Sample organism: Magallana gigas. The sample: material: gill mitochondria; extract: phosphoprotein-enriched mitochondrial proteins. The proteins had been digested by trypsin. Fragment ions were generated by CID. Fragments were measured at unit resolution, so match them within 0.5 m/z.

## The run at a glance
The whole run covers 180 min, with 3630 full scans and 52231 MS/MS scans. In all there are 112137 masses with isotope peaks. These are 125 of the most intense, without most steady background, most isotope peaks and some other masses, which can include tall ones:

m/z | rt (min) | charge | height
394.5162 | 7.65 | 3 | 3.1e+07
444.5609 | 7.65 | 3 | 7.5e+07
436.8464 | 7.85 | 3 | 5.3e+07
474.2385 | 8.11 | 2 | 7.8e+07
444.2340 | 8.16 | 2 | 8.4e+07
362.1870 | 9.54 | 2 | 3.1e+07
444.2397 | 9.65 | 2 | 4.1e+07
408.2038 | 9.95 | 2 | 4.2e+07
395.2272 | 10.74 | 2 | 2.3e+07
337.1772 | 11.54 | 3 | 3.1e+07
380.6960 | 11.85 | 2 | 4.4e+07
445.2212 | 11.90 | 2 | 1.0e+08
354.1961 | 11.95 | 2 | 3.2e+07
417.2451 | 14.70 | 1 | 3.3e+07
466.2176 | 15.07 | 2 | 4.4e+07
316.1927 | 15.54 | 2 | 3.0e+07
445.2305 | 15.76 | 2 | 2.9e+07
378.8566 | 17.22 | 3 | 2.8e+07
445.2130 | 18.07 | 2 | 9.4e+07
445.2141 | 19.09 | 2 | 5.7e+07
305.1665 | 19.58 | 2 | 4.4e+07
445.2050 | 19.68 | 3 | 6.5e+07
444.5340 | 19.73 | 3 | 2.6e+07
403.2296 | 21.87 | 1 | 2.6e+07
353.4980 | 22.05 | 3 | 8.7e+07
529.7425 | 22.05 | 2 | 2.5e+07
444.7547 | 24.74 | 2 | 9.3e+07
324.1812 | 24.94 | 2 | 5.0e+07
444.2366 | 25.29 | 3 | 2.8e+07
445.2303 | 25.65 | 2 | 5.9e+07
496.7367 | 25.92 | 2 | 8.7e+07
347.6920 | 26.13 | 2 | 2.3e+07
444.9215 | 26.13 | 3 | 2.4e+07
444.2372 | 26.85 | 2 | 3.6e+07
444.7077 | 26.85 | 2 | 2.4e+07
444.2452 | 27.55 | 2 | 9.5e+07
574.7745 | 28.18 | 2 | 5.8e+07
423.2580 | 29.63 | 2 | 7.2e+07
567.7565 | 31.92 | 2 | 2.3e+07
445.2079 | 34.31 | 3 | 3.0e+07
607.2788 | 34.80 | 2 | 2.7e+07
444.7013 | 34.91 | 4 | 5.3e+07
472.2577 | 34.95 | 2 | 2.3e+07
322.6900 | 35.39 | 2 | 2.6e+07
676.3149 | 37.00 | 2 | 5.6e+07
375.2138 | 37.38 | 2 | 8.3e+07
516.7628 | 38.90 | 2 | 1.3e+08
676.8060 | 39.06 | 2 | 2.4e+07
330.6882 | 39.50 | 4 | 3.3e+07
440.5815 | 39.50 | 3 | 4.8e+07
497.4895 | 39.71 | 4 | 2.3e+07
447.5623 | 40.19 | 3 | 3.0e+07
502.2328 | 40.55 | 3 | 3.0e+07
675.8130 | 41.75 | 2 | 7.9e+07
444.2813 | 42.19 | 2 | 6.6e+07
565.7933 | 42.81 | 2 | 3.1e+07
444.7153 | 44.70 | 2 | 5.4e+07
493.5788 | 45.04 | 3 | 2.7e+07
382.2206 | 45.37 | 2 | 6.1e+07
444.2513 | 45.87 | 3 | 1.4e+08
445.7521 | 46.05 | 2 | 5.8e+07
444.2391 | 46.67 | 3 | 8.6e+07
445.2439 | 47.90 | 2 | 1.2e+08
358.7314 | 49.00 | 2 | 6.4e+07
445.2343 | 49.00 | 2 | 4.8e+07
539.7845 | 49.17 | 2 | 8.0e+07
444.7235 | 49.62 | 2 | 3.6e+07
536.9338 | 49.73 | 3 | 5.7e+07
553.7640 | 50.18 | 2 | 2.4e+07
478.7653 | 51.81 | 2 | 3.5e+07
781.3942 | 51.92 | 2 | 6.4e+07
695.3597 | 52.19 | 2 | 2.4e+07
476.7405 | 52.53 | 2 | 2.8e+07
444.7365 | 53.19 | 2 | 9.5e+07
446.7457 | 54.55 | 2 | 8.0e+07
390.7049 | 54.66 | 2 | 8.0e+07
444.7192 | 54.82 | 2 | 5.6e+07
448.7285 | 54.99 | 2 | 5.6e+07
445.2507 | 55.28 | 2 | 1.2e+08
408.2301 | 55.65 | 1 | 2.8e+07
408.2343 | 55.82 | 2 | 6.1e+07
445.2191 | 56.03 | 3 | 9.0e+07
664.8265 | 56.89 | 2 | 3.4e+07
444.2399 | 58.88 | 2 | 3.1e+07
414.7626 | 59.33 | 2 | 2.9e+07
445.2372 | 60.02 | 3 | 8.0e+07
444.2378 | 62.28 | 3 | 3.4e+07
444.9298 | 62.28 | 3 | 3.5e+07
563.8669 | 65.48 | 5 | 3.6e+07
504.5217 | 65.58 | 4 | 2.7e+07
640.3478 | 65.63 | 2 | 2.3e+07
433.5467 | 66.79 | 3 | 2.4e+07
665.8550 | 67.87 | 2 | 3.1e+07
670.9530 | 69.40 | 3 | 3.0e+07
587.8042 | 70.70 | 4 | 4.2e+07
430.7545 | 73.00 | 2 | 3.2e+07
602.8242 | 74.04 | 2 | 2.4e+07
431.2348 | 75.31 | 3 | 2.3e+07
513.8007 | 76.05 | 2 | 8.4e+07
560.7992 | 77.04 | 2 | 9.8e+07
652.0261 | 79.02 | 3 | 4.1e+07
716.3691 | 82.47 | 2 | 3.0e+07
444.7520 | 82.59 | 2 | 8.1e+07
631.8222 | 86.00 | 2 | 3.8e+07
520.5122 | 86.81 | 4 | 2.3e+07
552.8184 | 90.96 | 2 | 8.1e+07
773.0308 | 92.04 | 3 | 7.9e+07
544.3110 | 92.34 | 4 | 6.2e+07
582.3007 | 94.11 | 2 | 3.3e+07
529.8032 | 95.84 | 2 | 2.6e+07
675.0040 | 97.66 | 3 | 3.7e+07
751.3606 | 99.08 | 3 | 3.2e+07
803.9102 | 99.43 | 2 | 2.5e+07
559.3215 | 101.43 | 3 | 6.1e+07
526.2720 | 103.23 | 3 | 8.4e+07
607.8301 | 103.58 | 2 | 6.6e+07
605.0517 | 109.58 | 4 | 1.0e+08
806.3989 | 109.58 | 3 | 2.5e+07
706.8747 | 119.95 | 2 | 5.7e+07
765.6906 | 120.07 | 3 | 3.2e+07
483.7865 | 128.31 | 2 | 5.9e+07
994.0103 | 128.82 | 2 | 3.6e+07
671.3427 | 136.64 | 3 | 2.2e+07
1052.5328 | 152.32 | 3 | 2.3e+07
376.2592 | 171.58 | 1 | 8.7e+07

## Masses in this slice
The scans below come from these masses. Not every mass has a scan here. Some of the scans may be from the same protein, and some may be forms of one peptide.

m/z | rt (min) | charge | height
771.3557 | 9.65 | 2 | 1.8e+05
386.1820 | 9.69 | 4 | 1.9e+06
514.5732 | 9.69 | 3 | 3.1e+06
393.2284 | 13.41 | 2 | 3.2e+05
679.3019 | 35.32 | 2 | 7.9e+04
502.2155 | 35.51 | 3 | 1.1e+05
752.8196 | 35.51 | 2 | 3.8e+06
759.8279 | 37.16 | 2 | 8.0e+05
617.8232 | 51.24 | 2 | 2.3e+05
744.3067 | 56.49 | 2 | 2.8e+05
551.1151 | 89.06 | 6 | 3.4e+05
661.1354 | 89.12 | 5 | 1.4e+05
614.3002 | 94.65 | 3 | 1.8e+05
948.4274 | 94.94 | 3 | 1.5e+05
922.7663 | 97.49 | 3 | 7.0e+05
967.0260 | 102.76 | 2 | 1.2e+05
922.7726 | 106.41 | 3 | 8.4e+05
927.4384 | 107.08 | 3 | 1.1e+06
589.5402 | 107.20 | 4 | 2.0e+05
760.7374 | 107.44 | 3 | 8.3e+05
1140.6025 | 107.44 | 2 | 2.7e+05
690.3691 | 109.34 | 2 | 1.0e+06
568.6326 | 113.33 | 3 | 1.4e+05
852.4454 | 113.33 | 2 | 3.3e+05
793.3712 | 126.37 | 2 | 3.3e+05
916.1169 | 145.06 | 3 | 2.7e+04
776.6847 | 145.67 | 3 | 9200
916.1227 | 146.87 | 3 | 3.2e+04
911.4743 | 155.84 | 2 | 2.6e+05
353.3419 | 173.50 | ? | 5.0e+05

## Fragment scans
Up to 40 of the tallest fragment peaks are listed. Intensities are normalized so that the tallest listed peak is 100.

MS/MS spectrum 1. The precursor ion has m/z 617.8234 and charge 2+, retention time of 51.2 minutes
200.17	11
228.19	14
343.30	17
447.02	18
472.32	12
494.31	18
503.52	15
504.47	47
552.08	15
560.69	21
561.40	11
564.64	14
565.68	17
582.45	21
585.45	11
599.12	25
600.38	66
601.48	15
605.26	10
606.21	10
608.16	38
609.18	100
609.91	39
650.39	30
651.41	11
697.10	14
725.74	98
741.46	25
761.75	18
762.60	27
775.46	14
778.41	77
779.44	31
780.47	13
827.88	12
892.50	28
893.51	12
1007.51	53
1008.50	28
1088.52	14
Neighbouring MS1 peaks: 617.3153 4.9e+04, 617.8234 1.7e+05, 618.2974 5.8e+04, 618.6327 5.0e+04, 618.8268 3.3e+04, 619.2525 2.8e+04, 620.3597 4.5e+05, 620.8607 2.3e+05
Interpreted peaks:
ion	m/z
y4	494.31
y5	650.39
y6	779.44
y7	892.50
y7²⁺	447.02
y8	1007.51
y8²⁺	504.47
b2	228.19
b3	343.30
b5	585.45
b6	741.46
b9	1088.52
a2	200.17
prec-H2O²⁺	609.18
y5 M+1	651.41
y6 M+1	780.47
y7 M+1	893.51
y8 M+1	1008.50
Sequence: NLDIERPSYK (prob. 0.99)
From: a variant or close relative of Tubulin alpha chain (A0A8W8IMA0, Magallana gigas)

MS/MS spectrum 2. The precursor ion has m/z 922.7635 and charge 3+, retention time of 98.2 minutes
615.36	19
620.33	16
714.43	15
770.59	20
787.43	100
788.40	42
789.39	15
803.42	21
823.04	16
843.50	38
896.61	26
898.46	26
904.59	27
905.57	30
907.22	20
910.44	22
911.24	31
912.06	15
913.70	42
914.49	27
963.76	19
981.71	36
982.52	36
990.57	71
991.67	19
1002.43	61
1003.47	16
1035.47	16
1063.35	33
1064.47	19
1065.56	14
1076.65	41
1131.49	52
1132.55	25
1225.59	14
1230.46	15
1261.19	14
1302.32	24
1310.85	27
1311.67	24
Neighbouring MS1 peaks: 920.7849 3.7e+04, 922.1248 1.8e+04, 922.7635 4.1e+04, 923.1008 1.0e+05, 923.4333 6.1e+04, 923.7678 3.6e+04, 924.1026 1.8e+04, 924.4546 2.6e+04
Interpreted peaks:
ion	m/z
y7	787.43
y9	1063.35
b7	843.50
b17²⁺	990.57
b20²⁺	1131.49
b22²⁺	1261.19
y8-H2O	898.46
b17-H2O²⁺	981.71
a6	714.43
b23²⁺ or y11	1310.85
y7 M+1	788.40
y9 M+1	1064.47
Sequence: AYHEQLTVADITNSC[+57.0215]FEPANQMVK (prob. 0.85)
From: a variant or close relative of Tubulin alpha chain (A0A8W8IMA0, Magallana gigas)

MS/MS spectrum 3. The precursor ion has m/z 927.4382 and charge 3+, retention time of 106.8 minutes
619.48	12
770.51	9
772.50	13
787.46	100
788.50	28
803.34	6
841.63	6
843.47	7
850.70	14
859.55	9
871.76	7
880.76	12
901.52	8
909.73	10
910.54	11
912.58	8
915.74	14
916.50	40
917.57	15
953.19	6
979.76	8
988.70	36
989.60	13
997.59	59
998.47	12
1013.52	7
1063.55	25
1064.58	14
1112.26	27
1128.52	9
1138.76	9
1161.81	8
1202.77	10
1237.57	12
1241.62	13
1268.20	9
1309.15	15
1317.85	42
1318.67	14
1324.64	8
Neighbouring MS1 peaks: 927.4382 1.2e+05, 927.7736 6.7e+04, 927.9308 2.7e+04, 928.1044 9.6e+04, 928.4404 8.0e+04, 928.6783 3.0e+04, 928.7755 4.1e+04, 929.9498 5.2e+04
Compared with scan 2, the neutral mass is about 14.02 Da heavier. Recurring here: scan 2's b7, y7 and y9. Shifted by that mass, divided by the ion's charge: that scan's b17²⁺ to 997.59, b20²⁺ to 1138.76, b22²⁺ to 1268.20.
Interpreted peaks:
ion	m/z
y7	787.46
y8	916.50
y9	1063.55
y10	1237.57
y11	1324.64
y13²⁺	770.51
b7	843.47
b9	1013.52
b10	1128.52
b11	1241.62
b14²⁺	772.50
b15²⁺	859.55
b17²⁺	997.59
b20²⁺	1138.76
b21²⁺	1202.77
b22²⁺	1268.20
b23²⁺	1317.85
b17-H2O²⁺	988.70
y5 or y10²⁺	619.48
y7 M+1	788.50
y8 M+1	917.57
y9 M+1	1064.58
Sequence: AYHEQLTVADITNSC[+71.0371]FEPANQMVK (prob. 0.90)
From: a variant or close relative of Tubulin alpha chain (A0A8W8IMA0, Magallana gigas)

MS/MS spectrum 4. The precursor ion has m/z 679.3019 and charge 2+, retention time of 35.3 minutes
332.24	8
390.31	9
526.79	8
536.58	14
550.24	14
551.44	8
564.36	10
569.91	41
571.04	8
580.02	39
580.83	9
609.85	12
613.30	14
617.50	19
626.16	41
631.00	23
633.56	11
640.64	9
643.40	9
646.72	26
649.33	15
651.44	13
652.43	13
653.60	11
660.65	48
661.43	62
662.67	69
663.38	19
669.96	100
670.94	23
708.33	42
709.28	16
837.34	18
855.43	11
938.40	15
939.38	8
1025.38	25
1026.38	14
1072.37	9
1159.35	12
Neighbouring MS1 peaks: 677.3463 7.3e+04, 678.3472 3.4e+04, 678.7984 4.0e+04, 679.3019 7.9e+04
Interpreted peaks:
ion	m/z
y3	390.31
y4	550.24
y6	708.33
y7	837.34
y8	938.40
y9	1025.38
y10²⁺	569.91
b3	332.24
b6	649.33
prec-H2O²⁺	669.96
y6 M+1	709.28
y8 M+1	939.38
y9 M+1	1026.38
Sequence: SMLSTEGTC[+57.0215]SQR isolated at M+1 (prob. 0.99)
From: Transporter (A0A8W8KWB0, Magallana gigas)

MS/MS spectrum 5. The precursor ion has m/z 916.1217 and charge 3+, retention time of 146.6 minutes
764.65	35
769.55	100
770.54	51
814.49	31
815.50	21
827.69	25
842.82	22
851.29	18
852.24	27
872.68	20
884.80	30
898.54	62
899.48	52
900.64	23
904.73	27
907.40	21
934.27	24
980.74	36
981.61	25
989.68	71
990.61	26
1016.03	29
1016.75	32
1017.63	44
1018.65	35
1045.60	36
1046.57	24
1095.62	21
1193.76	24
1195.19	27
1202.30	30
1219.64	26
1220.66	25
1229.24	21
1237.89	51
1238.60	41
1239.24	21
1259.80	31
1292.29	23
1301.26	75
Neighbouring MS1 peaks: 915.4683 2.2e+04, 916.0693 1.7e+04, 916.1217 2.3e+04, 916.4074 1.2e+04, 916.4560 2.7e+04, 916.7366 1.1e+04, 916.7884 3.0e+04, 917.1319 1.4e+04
Interpreted peaks:
ion	m/z
y7	769.55
y8	898.54
y9	1045.60
y10	1219.64
b14²⁺	764.65
b15²⁺	851.29
b17²⁺	989.68
y7 M+1	770.54
y9 M+1	1046.57
y10 M+1	1220.66
Sequence: AYHEQLSVAEITNAC[+71.0371]FEPANQLVK (prob. 0.35)
From: a variant or close relative of Tubulin alpha chain (A0A8W8IMA0, Magallana gigas), if the peptide is right

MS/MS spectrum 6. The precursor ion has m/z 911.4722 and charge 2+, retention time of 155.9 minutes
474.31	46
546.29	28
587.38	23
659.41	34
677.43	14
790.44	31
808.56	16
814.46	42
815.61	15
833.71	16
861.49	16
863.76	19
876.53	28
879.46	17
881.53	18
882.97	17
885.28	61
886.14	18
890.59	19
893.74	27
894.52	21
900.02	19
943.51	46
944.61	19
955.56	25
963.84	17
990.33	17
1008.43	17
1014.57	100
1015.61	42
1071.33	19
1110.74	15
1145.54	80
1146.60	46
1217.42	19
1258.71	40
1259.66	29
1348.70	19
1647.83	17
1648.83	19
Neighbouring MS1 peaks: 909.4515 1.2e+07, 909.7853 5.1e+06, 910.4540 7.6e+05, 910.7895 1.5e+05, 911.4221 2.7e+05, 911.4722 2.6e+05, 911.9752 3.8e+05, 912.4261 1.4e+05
Interpreted peaks:
ion	m/z
y4	474.31
y5	587.38
y7	814.46
y8	943.51
y9	1014.57
y10	1145.54
y11	1258.71
b6	677.43
b7	808.56
b8	879.46
b9	1008.43
b12	1348.70
b15	1647.83
b5-H2O	546.29
b6-H2O	659.41
b7-H2O	790.44
b8-H2O	861.49
y7 M+1	815.61
y8 M+1	944.61
y9 M+1	1015.61
y10 M+1	1146.60
y11 M+1	1259.66
b15 M+1	1648.83
Sequence: EYGTLLMAENLLDLAR (prob. 0.99)
From: Mitochondria-eating protein C-terminal domain-containing protein (A0A8W8KMA0, Magallana gigas)

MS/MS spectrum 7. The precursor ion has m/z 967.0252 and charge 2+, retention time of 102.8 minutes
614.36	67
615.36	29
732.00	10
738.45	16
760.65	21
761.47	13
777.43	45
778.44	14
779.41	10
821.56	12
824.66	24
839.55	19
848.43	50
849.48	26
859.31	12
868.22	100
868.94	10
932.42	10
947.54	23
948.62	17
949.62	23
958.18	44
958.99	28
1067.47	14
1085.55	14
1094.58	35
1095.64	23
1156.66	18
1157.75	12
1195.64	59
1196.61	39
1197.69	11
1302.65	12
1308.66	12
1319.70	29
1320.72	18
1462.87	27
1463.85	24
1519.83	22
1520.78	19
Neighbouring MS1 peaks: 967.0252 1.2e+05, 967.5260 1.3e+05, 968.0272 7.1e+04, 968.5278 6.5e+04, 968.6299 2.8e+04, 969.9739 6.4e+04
Interpreted peaks:
ion	m/z
y6	614.36
y7	777.43
y8	848.43
y9	947.54
y10	1094.58
y11	1195.64
y12	1308.66
y14	1462.87
y14²⁺	732.00
y15	1519.83
y15²⁺	760.65
y16²⁺	824.66
y17²⁺	868.22
b8	738.45
b9	839.55
b11	1085.55
b12	1156.66
b13	1319.70
b9-H2O	821.56
b13-NH3	1302.65
prec-H2O²⁺	958.18
y6 M+1	615.36
y7 M+1	778.44
y8 M+1	849.48
y9 M+1	948.62
y10 M+1	1095.64
b12 M+1	1157.75
y11 M+1	1196.61
b13 M+1	1320.72
y14 M+1	1463.85
y15 M+1	1520.78
Sequence: VVSQGPGLTFVAYPEAVAK (prob. 0.99)
From: Transporter (A0A8W8KWB0, Magallana gigas)

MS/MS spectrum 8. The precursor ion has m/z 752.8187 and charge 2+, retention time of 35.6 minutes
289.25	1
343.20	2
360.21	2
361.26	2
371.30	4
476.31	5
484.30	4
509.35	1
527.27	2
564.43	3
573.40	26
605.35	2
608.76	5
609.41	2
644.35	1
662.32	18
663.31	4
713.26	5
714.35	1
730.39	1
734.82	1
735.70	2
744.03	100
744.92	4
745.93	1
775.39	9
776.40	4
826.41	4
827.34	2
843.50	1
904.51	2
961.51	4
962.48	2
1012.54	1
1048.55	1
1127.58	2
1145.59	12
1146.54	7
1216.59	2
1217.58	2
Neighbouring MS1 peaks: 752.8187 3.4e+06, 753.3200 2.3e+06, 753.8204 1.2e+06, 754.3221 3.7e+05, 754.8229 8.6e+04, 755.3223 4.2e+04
Interpreted peaks:
ion	m/z
y3	361.26
y4	476.31
y5	605.35
y6	662.32
y7	775.39
y9	961.51
y11	1145.59
y12	1216.59
y12²⁺	608.76
b3	360.21
b7	730.39
y11-H2O²⁺	564.43
b5-NH3	527.27
b7-NH3	713.26
b8-NH3	826.41
y11²⁺ or a6	573.40
prec-H2O²⁺	744.03
y6 M+1	663.31
b7-NH3 M+1	714.35
y7 M+1	776.40
b8-NH3 M+1	827.34
y9 M+1	962.48
y11 M+1	1146.54
y12 M+1	1217.58
Sequence: QC[+57.0215]APSGEIGEDEGR (prob. 0.99)
From: Protein sleepless (CGI_10010860, K1PQY0, Magallana gigas)

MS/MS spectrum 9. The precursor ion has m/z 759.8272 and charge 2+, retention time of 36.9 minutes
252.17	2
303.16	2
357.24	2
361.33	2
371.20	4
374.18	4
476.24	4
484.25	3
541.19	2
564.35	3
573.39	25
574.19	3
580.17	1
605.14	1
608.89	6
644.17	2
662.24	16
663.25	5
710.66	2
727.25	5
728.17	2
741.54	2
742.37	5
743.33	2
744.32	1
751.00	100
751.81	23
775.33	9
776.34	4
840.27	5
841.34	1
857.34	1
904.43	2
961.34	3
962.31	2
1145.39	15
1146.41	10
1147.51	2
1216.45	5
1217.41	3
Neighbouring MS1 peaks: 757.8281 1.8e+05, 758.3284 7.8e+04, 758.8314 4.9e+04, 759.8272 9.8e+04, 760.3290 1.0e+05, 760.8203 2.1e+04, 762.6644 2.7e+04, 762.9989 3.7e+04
Against scan 8, the neutral mass is about 14.02 Da heavier. Recurring here: that scan's y4, y6, y7, y9, y11, y12 and y12²⁺. Moved by the same mass: that scan's b3 to 374.18.
Interpreted peaks:
ion	m/z
y4	476.24
y6	662.24
y7	775.33
y9	961.34
y11	1145.39
y11²⁺	573.39
y12	1216.45
y12²⁺	608.89
b3	374.18
b8	857.34
y11-H2O²⁺	564.35
b7-NH3	727.25
b8-NH3	840.27
prec-H2O²⁺	751.00
y6 M+1	663.25
b7-NH3 M+1	728.17
y7 M+1	776.34
b8-NH3 M+1	841.34
y9 M+1	962.31
y11 M+1	1146.41
y12 M+1	1217.41
Sequence: QC[+71.0371]APSGEIGEDEGR (prob. 0.75)
From: Protein sleepless (CGI_10010860, K1PQY0, Magallana gigas), if the peptide is right

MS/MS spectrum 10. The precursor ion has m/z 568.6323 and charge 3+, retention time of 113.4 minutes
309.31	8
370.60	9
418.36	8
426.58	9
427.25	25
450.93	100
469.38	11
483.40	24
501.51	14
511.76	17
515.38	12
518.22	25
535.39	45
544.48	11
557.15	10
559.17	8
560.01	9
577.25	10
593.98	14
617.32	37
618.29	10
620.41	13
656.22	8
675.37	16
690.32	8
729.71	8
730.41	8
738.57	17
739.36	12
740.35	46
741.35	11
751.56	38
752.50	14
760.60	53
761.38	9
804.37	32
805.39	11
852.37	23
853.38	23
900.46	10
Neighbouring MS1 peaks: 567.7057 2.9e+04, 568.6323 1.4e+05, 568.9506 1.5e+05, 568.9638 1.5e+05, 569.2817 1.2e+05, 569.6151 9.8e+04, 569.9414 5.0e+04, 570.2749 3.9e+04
Interpreted peaks:
ion	m/z
y4	518.22
y5	617.32
y5²⁺	309.31
y8	900.46
y8²⁺	450.93
y9²⁺	515.38
y13²⁺	760.60
b6	675.37
b7	804.37
b10²⁺	544.48
b11²⁺	593.98
y13-H2O²⁺	751.56
b10-H2O²⁺	535.39
y5 M+1	618.29
b7 M+1	805.39
Sequence: AIYVDLEPSVVDEVR (prob. 0.90)
From: a variant or close relative of Tubulin alpha chain (A0A8W8IMA0, Magallana gigas)

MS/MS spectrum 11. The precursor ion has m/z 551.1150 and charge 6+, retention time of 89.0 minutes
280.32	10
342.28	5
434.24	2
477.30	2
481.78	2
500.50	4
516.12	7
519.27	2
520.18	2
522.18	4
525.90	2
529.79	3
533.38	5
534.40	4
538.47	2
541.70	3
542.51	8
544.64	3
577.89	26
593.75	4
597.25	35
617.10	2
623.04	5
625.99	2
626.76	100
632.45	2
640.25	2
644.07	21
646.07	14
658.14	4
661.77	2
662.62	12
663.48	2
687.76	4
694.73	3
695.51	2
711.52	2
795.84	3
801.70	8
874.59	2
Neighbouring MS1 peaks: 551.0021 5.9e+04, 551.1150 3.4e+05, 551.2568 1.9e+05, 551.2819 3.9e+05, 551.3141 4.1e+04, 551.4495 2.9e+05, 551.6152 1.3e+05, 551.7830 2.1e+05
Interpreted peaks:
ion	m/z
y4²⁺	280.32
y17³⁺	662.62
Sequence: SSFPHANVLQHVTVNIDKAEDVPEDVRER (prob. 0.90)
From: Mitochondria-eating protein C-terminal domain-containing protein (A0A8W8KMA0, Magallana gigas)

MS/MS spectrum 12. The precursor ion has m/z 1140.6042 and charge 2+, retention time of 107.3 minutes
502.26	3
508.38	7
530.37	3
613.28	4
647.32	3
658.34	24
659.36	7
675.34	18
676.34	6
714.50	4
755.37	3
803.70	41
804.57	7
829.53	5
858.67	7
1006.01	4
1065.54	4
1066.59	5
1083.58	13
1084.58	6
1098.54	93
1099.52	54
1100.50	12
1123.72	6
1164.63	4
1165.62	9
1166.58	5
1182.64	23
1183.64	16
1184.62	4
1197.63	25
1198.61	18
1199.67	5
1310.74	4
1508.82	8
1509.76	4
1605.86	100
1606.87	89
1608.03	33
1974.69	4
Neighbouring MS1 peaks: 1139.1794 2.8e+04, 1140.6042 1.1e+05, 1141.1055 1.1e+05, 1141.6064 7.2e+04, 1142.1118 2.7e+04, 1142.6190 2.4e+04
Interpreted peaks:
ion	m/z
y6	714.50
y7	829.53
y10	1098.54
y11	1197.63
y12	1310.74
y14	1508.82
y15	1605.86
y15²⁺	803.70
y18²⁺	1006.01
b6	675.34
b10	1083.58
b11	1182.64
y16-H2O²⁺	858.67
b6-NH3	658.34
b7-NH3	755.37
b10-H2O	1065.54
b10-NH3	1066.59
b11-H2O	1164.63
b11-NH3	1165.62
a6	647.32
b6-NH3 M+1	659.36
b6 M+1	676.34
b10 M+1	1084.58
y10 M+1	1099.52
b11-NH3 M+1	1166.58
b11 M+1	1183.64
y11 M+1	1198.61
y14 M+1	1509.76
y15 M+1	1606.87
Sequence: VGINYQPPTIVPGDDLAQVQR (prob. 0.90)
From: a variant or close relative of Tubulin alpha chain (A0A8W8IMA0, Magallana gigas)

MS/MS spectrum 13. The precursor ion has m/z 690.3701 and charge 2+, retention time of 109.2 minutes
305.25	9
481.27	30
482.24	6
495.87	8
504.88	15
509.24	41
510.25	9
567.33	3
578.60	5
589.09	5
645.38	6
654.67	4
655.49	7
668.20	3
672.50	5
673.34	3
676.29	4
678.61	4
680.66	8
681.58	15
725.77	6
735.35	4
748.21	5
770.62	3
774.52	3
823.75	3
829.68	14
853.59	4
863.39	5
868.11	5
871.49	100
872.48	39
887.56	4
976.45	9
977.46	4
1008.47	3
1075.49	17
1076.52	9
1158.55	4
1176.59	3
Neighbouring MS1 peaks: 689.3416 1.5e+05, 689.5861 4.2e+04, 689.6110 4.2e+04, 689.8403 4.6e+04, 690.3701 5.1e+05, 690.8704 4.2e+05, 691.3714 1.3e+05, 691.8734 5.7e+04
Interpreted peaks:
ion	m/z
y3	305.25
y6	645.38
y7	774.52
y8	871.49
y9	1008.47
y9²⁺	504.88
b4	509.24
b6	735.35
b7	863.39
b8	976.45
b9	1075.49
b10	1176.59
y8-H2O	853.59
b10-H2O	1158.55
a4	481.27
prec-H2O²⁺	681.58
b4 M+1	510.25
y8 M+1	872.48
b8 M+1	977.46
b9 M+1	1076.52
Sequence: [-17.0265]-QLFHPEQLVTGK (prob. 0.99)
From: a variant or close relative of Tubulin alpha chain (A0A8W8IMA0, Magallana gigas)

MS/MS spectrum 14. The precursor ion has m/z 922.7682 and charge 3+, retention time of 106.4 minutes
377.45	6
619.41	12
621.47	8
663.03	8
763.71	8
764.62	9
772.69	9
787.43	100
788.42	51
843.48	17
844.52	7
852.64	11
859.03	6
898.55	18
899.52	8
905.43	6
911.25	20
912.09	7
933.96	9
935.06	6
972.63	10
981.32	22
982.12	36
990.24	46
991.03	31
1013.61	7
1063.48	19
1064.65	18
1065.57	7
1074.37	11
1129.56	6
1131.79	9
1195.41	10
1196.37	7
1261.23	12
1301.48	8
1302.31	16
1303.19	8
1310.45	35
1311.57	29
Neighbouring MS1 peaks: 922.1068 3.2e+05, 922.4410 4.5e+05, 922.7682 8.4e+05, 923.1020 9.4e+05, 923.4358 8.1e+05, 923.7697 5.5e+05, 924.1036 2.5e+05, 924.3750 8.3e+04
Same precursor as scan 2, but 8 min later. The peaks in common include that scan's b7, b17²⁺, b20²⁺, b22²⁺, y7 and y9.
Interpreted peaks:
ion	m/z
y3	377.45
y5	619.41
y7	787.43
y9	1063.48
b7	843.48
b9	1013.61
b11²⁺	621.47
b14²⁺	772.69
b15²⁺	852.64
b17²⁺	990.24
b19²⁺	1074.37
b20²⁺	1131.79
b21²⁺	1195.41
b22²⁺	1261.23
y8-H2O	898.55
b12-H2O²⁺	663.03
y11 or b23²⁺	1310.45
y7 M+1	788.42
b7 M+1	844.52
Sequence: AYHEQLTVADITNSC[+57.0215]FEPANQMVK (prob. 0.90)
From: a variant or close relative of Tubulin alpha chain (A0A8W8IMA0, Magallana gigas)

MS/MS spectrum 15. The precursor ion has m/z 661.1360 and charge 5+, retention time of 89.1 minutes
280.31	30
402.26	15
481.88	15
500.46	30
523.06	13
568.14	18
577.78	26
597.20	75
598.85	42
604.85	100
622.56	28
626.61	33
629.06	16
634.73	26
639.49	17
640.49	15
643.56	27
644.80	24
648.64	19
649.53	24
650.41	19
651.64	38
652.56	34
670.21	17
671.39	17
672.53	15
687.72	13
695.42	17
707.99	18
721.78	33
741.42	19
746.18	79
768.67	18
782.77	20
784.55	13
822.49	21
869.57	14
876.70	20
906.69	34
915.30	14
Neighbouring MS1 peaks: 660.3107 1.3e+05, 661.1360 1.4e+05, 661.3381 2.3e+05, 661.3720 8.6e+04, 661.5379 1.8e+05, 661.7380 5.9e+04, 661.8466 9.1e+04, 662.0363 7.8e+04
Interpreted peaks:
ion	m/z
y4²⁺	280.31
y8²⁺	500.46
y12²⁺	721.78
b7	741.42
b21³⁺	768.67
b25³⁺	915.30
Sequence: SSFPHANVLQHVTVNIDKAEDVPEDVRER (prob. 0.90)
From: Mitochondria-eating protein C-terminal domain-containing protein (A0A8W8KMA0, Magallana gigas)

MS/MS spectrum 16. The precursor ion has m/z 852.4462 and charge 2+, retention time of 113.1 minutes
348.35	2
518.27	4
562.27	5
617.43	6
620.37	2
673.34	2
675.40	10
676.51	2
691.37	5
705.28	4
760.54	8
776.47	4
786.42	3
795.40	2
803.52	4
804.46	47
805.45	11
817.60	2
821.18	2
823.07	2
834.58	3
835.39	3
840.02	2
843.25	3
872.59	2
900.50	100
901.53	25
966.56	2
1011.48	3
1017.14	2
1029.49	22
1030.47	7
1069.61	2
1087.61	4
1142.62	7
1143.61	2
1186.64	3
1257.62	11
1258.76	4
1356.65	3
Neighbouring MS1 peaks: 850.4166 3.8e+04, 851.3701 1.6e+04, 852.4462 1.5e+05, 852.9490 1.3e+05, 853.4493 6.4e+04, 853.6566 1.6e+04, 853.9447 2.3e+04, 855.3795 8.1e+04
The same neutral mass as scan 10, at another charge and at about the same time. The peaks in common include that scan's b6, b7, y4, y5, y8 and y13²⁺.
Interpreted peaks:
ion	m/z
y4	518.27
y5	617.43
y7	803.52
y8	900.50
y9	1029.49
y10	1142.62
y11	1257.62
y12	1356.65
y13²⁺	760.54
b3	348.35
b5	562.27
b6	675.40
b7	804.46
b8	901.53
b10	1087.61
b11	1186.64
y9-H2O	1011.48
y11-H2O²⁺	620.37
b10-H2O	1069.61
a7	776.47
b6 M+1	676.51
b7 M+1	805.45
y9 M+1	1030.47
y10 M+1	1143.61
y11 M+1	1258.76
Sequence: AIYVDLEPSVVDEVR (prob. 0.99)
From: a variant or close relative of Tubulin alpha chain (A0A8W8IMA0, Magallana gigas)

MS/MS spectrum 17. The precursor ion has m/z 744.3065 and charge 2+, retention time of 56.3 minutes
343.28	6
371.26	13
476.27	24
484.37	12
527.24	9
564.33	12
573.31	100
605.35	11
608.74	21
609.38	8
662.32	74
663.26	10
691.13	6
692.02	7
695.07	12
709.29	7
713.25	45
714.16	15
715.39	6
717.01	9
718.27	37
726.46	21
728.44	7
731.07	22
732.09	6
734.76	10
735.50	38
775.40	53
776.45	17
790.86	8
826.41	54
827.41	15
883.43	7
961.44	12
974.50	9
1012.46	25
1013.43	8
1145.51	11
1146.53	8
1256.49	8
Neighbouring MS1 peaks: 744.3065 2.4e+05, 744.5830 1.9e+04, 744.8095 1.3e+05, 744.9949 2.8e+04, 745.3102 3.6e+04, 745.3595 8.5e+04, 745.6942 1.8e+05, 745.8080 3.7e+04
Against scan 8, the neutral mass is about 17.02 Da lighter. Shared peaks include that scan's y4, y5, y6, y7, y9, y11 and y12²⁺. Shifted by that mass: that scan's b7 to 713.25.
Interpreted peaks:
ion	m/z
y4	476.27
y5	605.35
y6	662.32
y7	775.40
y9	961.44
y11	1145.51
y11²⁺	573.31
y12²⁺	608.74
b5	527.24
b7	713.25
b8	826.41
b9	883.43
b10	1012.46
b12	1256.49
y11-H2O²⁺	564.33
prec-H2O²⁺	735.50
y6 M+1	663.26
b7 M+1	714.16
y7 M+1	776.45
b8 M+1	827.41
b10 M+1	1013.43
y11 M+1	1146.53
Sequence: [-17.0265]-QC[+57.0215]APSGEIGEDEGR (prob. 0.99)
From: Protein sleepless (CGI_10010860, K1PQY0, Magallana gigas)

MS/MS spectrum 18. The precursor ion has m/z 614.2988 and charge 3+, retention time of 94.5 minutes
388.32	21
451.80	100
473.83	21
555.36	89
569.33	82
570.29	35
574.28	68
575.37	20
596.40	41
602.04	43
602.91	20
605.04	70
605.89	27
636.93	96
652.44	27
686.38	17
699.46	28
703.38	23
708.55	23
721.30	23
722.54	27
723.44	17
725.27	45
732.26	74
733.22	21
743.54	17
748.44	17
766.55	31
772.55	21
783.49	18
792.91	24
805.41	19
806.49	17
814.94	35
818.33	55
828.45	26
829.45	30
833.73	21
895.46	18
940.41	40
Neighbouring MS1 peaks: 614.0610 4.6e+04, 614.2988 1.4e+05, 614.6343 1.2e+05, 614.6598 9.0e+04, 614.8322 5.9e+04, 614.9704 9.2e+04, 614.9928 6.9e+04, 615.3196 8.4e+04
Interpreted peaks:
ion	m/z
y3	388.32
y4	574.28
y5	703.38
y6	818.33
y7²⁺	473.83
y8²⁺	555.36
y9²⁺	636.93
y12²⁺	814.94
b5	569.33
b6	732.26
b7	895.46
b13²⁺	833.73
y10²⁺ or y5-NH3	686.38
b5 M+1	570.29
y4 M+1	575.37
b6 M+1	733.22
Sequence: IVQEVYYQDEWNVR (prob. 0.99)
From: Protein sleepless (CGI_10010860, K1PQY0, Magallana gigas)

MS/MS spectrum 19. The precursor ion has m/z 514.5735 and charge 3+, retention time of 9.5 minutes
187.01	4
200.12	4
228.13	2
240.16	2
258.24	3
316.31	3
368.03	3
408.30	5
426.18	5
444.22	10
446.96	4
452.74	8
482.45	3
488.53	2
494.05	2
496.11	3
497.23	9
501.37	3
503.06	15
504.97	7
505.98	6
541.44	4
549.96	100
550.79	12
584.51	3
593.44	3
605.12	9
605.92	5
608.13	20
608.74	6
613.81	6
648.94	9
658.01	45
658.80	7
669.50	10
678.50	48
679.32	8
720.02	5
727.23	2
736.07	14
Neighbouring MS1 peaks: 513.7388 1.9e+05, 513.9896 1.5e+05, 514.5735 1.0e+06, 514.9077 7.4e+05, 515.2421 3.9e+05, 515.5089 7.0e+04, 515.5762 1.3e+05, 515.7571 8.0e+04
Interpreted peaks:
ion	m/z
y8²⁺	501.37
y9²⁺	549.96
y10²⁺	613.81
y11²⁺	678.50
y12²⁺	736.07
b2	187.01
b3	316.31
b4	444.22
y11-H2O²⁺	669.50
b4-H2O	426.18
y7²⁺ or y11³⁺	452.74
y10-H2O²⁺ or y10-NH3²⁺	605.12
Sequence: ADEQPPKENEEQK (prob. 0.99)
From: Mitochondria-eating protein C-terminal domain-containing protein (A0A8W8KMA0, Magallana gigas)

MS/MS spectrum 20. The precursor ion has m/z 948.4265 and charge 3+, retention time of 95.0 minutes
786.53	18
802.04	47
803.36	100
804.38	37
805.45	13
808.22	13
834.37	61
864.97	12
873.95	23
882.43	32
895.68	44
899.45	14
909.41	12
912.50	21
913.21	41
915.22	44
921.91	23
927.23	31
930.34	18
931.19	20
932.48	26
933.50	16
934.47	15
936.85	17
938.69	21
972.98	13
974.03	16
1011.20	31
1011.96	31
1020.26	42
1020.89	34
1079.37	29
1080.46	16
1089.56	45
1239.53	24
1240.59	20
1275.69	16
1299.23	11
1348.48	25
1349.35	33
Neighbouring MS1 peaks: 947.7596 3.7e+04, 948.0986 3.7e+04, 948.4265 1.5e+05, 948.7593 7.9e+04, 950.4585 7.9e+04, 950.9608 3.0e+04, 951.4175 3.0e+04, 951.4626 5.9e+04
Interpreted peaks:
ion	m/z
y7	803.36
y8	932.48
y9	1079.37
y10	1239.53
b14²⁺	802.04
b17²⁺	1020.26
b23²⁺	1348.48
y7 M+1	804.38
y8 M+1	933.50
y9 M+1	1080.46
y10 M+1	1240.59
Sequence: AYHEQMSVQEITNAC[+57.0215]FEPSNQMVK isolated at M+2 (prob. 0.25); AYHEQMSVQEITN[+0.9840]AC[+57.0215]FEPSNQMVK isolated at M+1 (prob. 0.15); AYHEQMSVQEITNAC[+57.0215]FEPSN[+0.9840]QMVK isolated at M+1 (prob. 0.05); AYHEQ[+0.9840]MSVQEITNAC[+57.0215]FEPSNQMVK isolated at M+1 (prob. 0.05)
From: a variant or close relative of Tubulin alpha chain (A0A8W8IMA0, Magallana gigas), if the peptide is right

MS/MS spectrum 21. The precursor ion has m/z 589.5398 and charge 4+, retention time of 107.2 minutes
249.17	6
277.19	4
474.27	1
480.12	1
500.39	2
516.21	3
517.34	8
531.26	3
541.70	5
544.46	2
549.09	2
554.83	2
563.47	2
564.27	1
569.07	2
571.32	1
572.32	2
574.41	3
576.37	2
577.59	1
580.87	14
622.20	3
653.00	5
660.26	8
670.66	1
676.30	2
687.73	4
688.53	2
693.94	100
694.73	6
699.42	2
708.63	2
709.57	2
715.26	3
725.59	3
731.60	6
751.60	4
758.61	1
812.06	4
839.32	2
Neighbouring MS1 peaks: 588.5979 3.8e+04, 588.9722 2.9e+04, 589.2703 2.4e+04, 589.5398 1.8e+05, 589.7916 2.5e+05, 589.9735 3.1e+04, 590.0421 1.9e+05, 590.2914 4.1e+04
Interpreted peaks:
ion	m/z
y6	839.32
y8²⁺	517.34
y13²⁺	812.06
y16³⁺	660.26
y17³⁺	693.94
b2	277.19
a2	249.17
Sequence: YLTNLKPETFDGHYSDIWR (prob. 0.99)
From: Mitochondria-eating protein C-terminal domain-containing protein (A0A8W8KMA0, Magallana gigas)

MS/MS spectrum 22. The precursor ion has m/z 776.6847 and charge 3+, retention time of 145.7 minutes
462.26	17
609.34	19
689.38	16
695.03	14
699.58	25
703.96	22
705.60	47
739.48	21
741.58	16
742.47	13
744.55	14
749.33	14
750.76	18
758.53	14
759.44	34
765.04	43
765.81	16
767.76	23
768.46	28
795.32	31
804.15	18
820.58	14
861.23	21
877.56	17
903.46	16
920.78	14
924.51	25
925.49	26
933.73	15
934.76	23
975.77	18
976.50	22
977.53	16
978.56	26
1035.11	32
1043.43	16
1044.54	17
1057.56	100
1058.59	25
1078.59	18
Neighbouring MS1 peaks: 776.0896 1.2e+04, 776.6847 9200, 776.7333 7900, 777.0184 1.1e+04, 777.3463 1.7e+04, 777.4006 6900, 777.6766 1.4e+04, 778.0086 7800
Interpreted peaks: none
Sequence: none found

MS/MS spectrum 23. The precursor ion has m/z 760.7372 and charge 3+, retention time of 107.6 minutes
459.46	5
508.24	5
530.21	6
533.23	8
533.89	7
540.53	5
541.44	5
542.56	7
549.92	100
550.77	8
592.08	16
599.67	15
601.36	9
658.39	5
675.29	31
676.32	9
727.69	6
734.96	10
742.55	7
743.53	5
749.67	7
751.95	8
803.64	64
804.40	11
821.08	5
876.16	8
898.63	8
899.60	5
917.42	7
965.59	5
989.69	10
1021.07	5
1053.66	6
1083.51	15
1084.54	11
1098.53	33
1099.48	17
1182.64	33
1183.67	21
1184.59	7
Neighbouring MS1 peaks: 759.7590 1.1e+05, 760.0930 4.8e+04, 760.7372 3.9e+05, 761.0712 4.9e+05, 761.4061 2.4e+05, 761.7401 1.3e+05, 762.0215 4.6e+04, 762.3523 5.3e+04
The same neutral mass as scan 12, in a different charge state and at about the same time. The peaks in common include scan 12's b6, b10, b11, y10 and y15²⁺.
Interpreted peaks:
ion	m/z
y5	601.36
y10	1098.53
y10²⁺	549.92
y11²⁺	599.67
y15²⁺	803.64
b6	675.29
b10	1083.51
b11	1182.64
b11²⁺	592.08
b17²⁺	876.16
b19²⁺	989.69
b6-NH3	658.39
b10-H2O²⁺	533.23
b6 M+1	676.32
b10 M+1	1084.54
y10 M+1	1099.48
b11 M+1	1183.67
Sequence: VGINYQPPTIVPGDDLAQVQR (prob. 0.90)
From: a variant or close relative of Tubulin alpha chain (A0A8W8IMA0, Magallana gigas)

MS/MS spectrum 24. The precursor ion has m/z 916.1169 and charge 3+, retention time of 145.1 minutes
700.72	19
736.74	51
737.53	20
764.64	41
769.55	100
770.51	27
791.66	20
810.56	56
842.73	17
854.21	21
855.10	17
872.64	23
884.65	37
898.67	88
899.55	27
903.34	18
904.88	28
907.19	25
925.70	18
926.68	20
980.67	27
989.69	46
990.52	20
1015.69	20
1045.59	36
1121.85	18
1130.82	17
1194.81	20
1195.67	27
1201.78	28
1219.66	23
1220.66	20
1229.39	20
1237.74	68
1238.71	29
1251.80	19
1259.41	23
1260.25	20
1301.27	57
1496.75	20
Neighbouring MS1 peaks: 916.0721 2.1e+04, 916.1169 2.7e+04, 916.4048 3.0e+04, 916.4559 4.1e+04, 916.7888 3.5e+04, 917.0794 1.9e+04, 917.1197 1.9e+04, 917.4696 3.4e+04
Interpreted peaks: none
Sequence: unidentified

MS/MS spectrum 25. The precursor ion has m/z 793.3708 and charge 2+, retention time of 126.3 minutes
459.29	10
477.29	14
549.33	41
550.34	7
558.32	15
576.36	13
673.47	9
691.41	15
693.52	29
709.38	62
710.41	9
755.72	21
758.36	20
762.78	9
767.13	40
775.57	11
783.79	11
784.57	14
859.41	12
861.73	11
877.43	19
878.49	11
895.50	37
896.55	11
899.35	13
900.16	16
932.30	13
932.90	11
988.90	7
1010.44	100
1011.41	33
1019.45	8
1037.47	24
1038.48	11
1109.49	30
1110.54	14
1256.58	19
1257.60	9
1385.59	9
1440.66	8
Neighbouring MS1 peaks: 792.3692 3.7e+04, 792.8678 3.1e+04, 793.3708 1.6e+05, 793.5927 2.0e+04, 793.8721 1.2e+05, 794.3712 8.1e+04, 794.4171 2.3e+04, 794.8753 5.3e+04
Interpreted peaks:
ion	m/z
y5	549.33
y6	709.38
y7	895.50
y8	1010.44
y9	1109.49
y10	1256.58
y11	1385.59
y11²⁺	693.52
b4	477.29
b5	576.36
b6	691.41
b7	877.43
b8	1037.47
b4-H2O	459.29
b5-H2O	558.32
b7-H2O	859.41
b8-H2O	1019.45
prec-H2O²⁺	784.57
y5 M+1	550.34
y6 M+1	710.41
b7 M+1	878.49
y7 M+1	896.55
y8 M+1	1011.41
b8 M+1	1038.48
y9 M+1	1110.54
y10 M+1	1257.60
Sequence: SIEFVDWC[+57.0215]PTGFK (prob. 0.99)
From: a variant or close relative of Tubulin alpha chain (A0A8W8IMA0, Magallana gigas)

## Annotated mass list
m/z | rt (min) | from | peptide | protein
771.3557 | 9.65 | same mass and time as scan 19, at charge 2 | ADEQPPKENEEQK | Mitochondria-eating protein C-terminal domain-containing protein (A0A8W8KMA0)
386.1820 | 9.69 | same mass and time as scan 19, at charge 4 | ADEQPPKENEEQK | Mitochondria-eating protein C-terminal domain-containing protein (A0A8W8KMA0)
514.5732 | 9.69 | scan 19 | ADEQPPKENEEQK | Mitochondria-eating protein C-terminal domain-containing protein (A0A8W8KMA0)
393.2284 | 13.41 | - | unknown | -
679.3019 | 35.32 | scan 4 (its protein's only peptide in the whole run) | SMLSTEGTC[+57.0215]SQR isolated at M+1 | Transporter (A0A8W8KWB0) (rests on one peptide)
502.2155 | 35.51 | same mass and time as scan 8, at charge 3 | QC[+57.0215]APSGEIGEDEGR | Protein sleepless (K1PQY0)
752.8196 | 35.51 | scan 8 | QC[+57.0215]APSGEIGEDEGR | Protein sleepless (K1PQY0)
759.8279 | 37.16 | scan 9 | QC[+71.0371]APSGEIGEDEGR (uncertain) | Protein sleepless (K1PQY0), if the peptide is right
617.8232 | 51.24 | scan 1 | NLDIERPSYK | a variant or close relative of Tubulin alpha chain (A0A8W8IMA0)
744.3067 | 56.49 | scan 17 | [-17.0265]-QC[+57.0215]APSGEIGEDEGR | Protein sleepless (K1PQY0)
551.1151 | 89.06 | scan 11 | SSFPHANVLQHVTVNIDKAEDVPEDVRER | Mitochondria-eating protein C-terminal domain-containing protein (A0A8W8KMA0)
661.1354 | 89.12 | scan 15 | SSFPHANVLQHVTVNIDKAEDVPEDVRER | Mitochondria-eating protein C-terminal domain-containing protein (A0A8W8KMA0)
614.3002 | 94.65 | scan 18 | IVQEVYYQDEWNVR | Protein sleepless (K1PQY0)
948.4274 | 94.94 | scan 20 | AYHEQMSVQEITNAC[+57.0215]FEPSNQMVK isolated at M+2 (only a guess) | a variant or close relative of Tubulin alpha chain (A0A8W8IMA0), if the peptide is right
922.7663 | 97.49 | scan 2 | AYHEQLTVADITNSC[+57.0215]FEPANQMVK | a variant or close relative of Tubulin alpha chain (A0A8W8IMA0)
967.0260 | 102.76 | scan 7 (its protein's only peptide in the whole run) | VVSQGPGLTFVAYPEAVAK | Transporter (A0A8W8KWB0) (rests on one peptide)
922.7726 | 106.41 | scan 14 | AYHEQLTVADITNSC[+57.0215]FEPANQMVK | a variant or close relative of Tubulin alpha chain (A0A8W8IMA0)
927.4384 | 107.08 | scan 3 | AYHEQLTVADITNSC[+71.0371]FEPANQMVK | a variant or close relative of Tubulin alpha chain (A0A8W8IMA0)
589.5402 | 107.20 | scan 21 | YLTNLKPETFDGHYSDIWR | Mitochondria-eating protein C-terminal domain-containing protein (A0A8W8KMA0)
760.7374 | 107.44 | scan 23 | VGINYQPPTIVPGDDLAQVQR | a variant or close relative of Tubulin alpha chain (A0A8W8IMA0)
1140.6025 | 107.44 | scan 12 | VGINYQPPTIVPGDDLAQVQR | a variant or close relative of Tubulin alpha chain (A0A8W8IMA0)
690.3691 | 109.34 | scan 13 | [-17.0265]-QLFHPEQLVTGK | a variant or close relative of Tubulin alpha chain (A0A8W8IMA0)
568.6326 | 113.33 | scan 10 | AIYVDLEPSVVDEVR | a variant or close relative of Tubulin alpha chain (A0A8W8IMA0)
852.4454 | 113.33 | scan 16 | AIYVDLEPSVVDEVR | a variant or close relative of Tubulin alpha chain (A0A8W8IMA0)
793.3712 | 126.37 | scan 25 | SIEFVDWC[+57.0215]PTGFK | a variant or close relative of Tubulin alpha chain (A0A8W8IMA0)
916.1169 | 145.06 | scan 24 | unknown | -
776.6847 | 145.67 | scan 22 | unknown | -
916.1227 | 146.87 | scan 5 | AYHEQLSVAEITNAC[+71.0371]FEPANQLVK (only a guess) | a variant or close relative of Tubulin alpha chain (A0A8W8IMA0), if the peptide is right
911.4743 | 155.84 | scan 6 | EYGTLLMAENLLDLAR | Mitochondria-eating protein C-terminal domain-containing protein (A0A8W8KMA0)
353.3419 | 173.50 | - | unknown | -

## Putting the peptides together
- Scans 1, 2, 3, 10, 12, 13, 14, 16, 23 and 25: 6 peptides of Tubulin alpha chain (A0A8W8IMA0, Magallana gigas) or of its close relatives. Scans 5 and 20 may belong here too.
- Scans 4 and 7: 2 peptides of Transporter (A0A8W8KWB0, Magallana gigas). These scans cover residues 398-416 and 605-616 of its 670 residues.
- Scans 6, 11, 15, 19 and 21: 4 peptides of Mitochondria-eating protein C-terminal domain-containing protein (A0A8W8KMA0, Magallana gigas). These scans cover residues 190-202, 241-269 and 274-308 of its 608 residues.
- Scans 8, 17 and 18: 2 peptides of Protein sleepless (CGI_10010860, K1PQY0, Magallana gigas). These scans cover residues 61-74 and 78-91 of its 144 residues. Scan 9 may belong here too.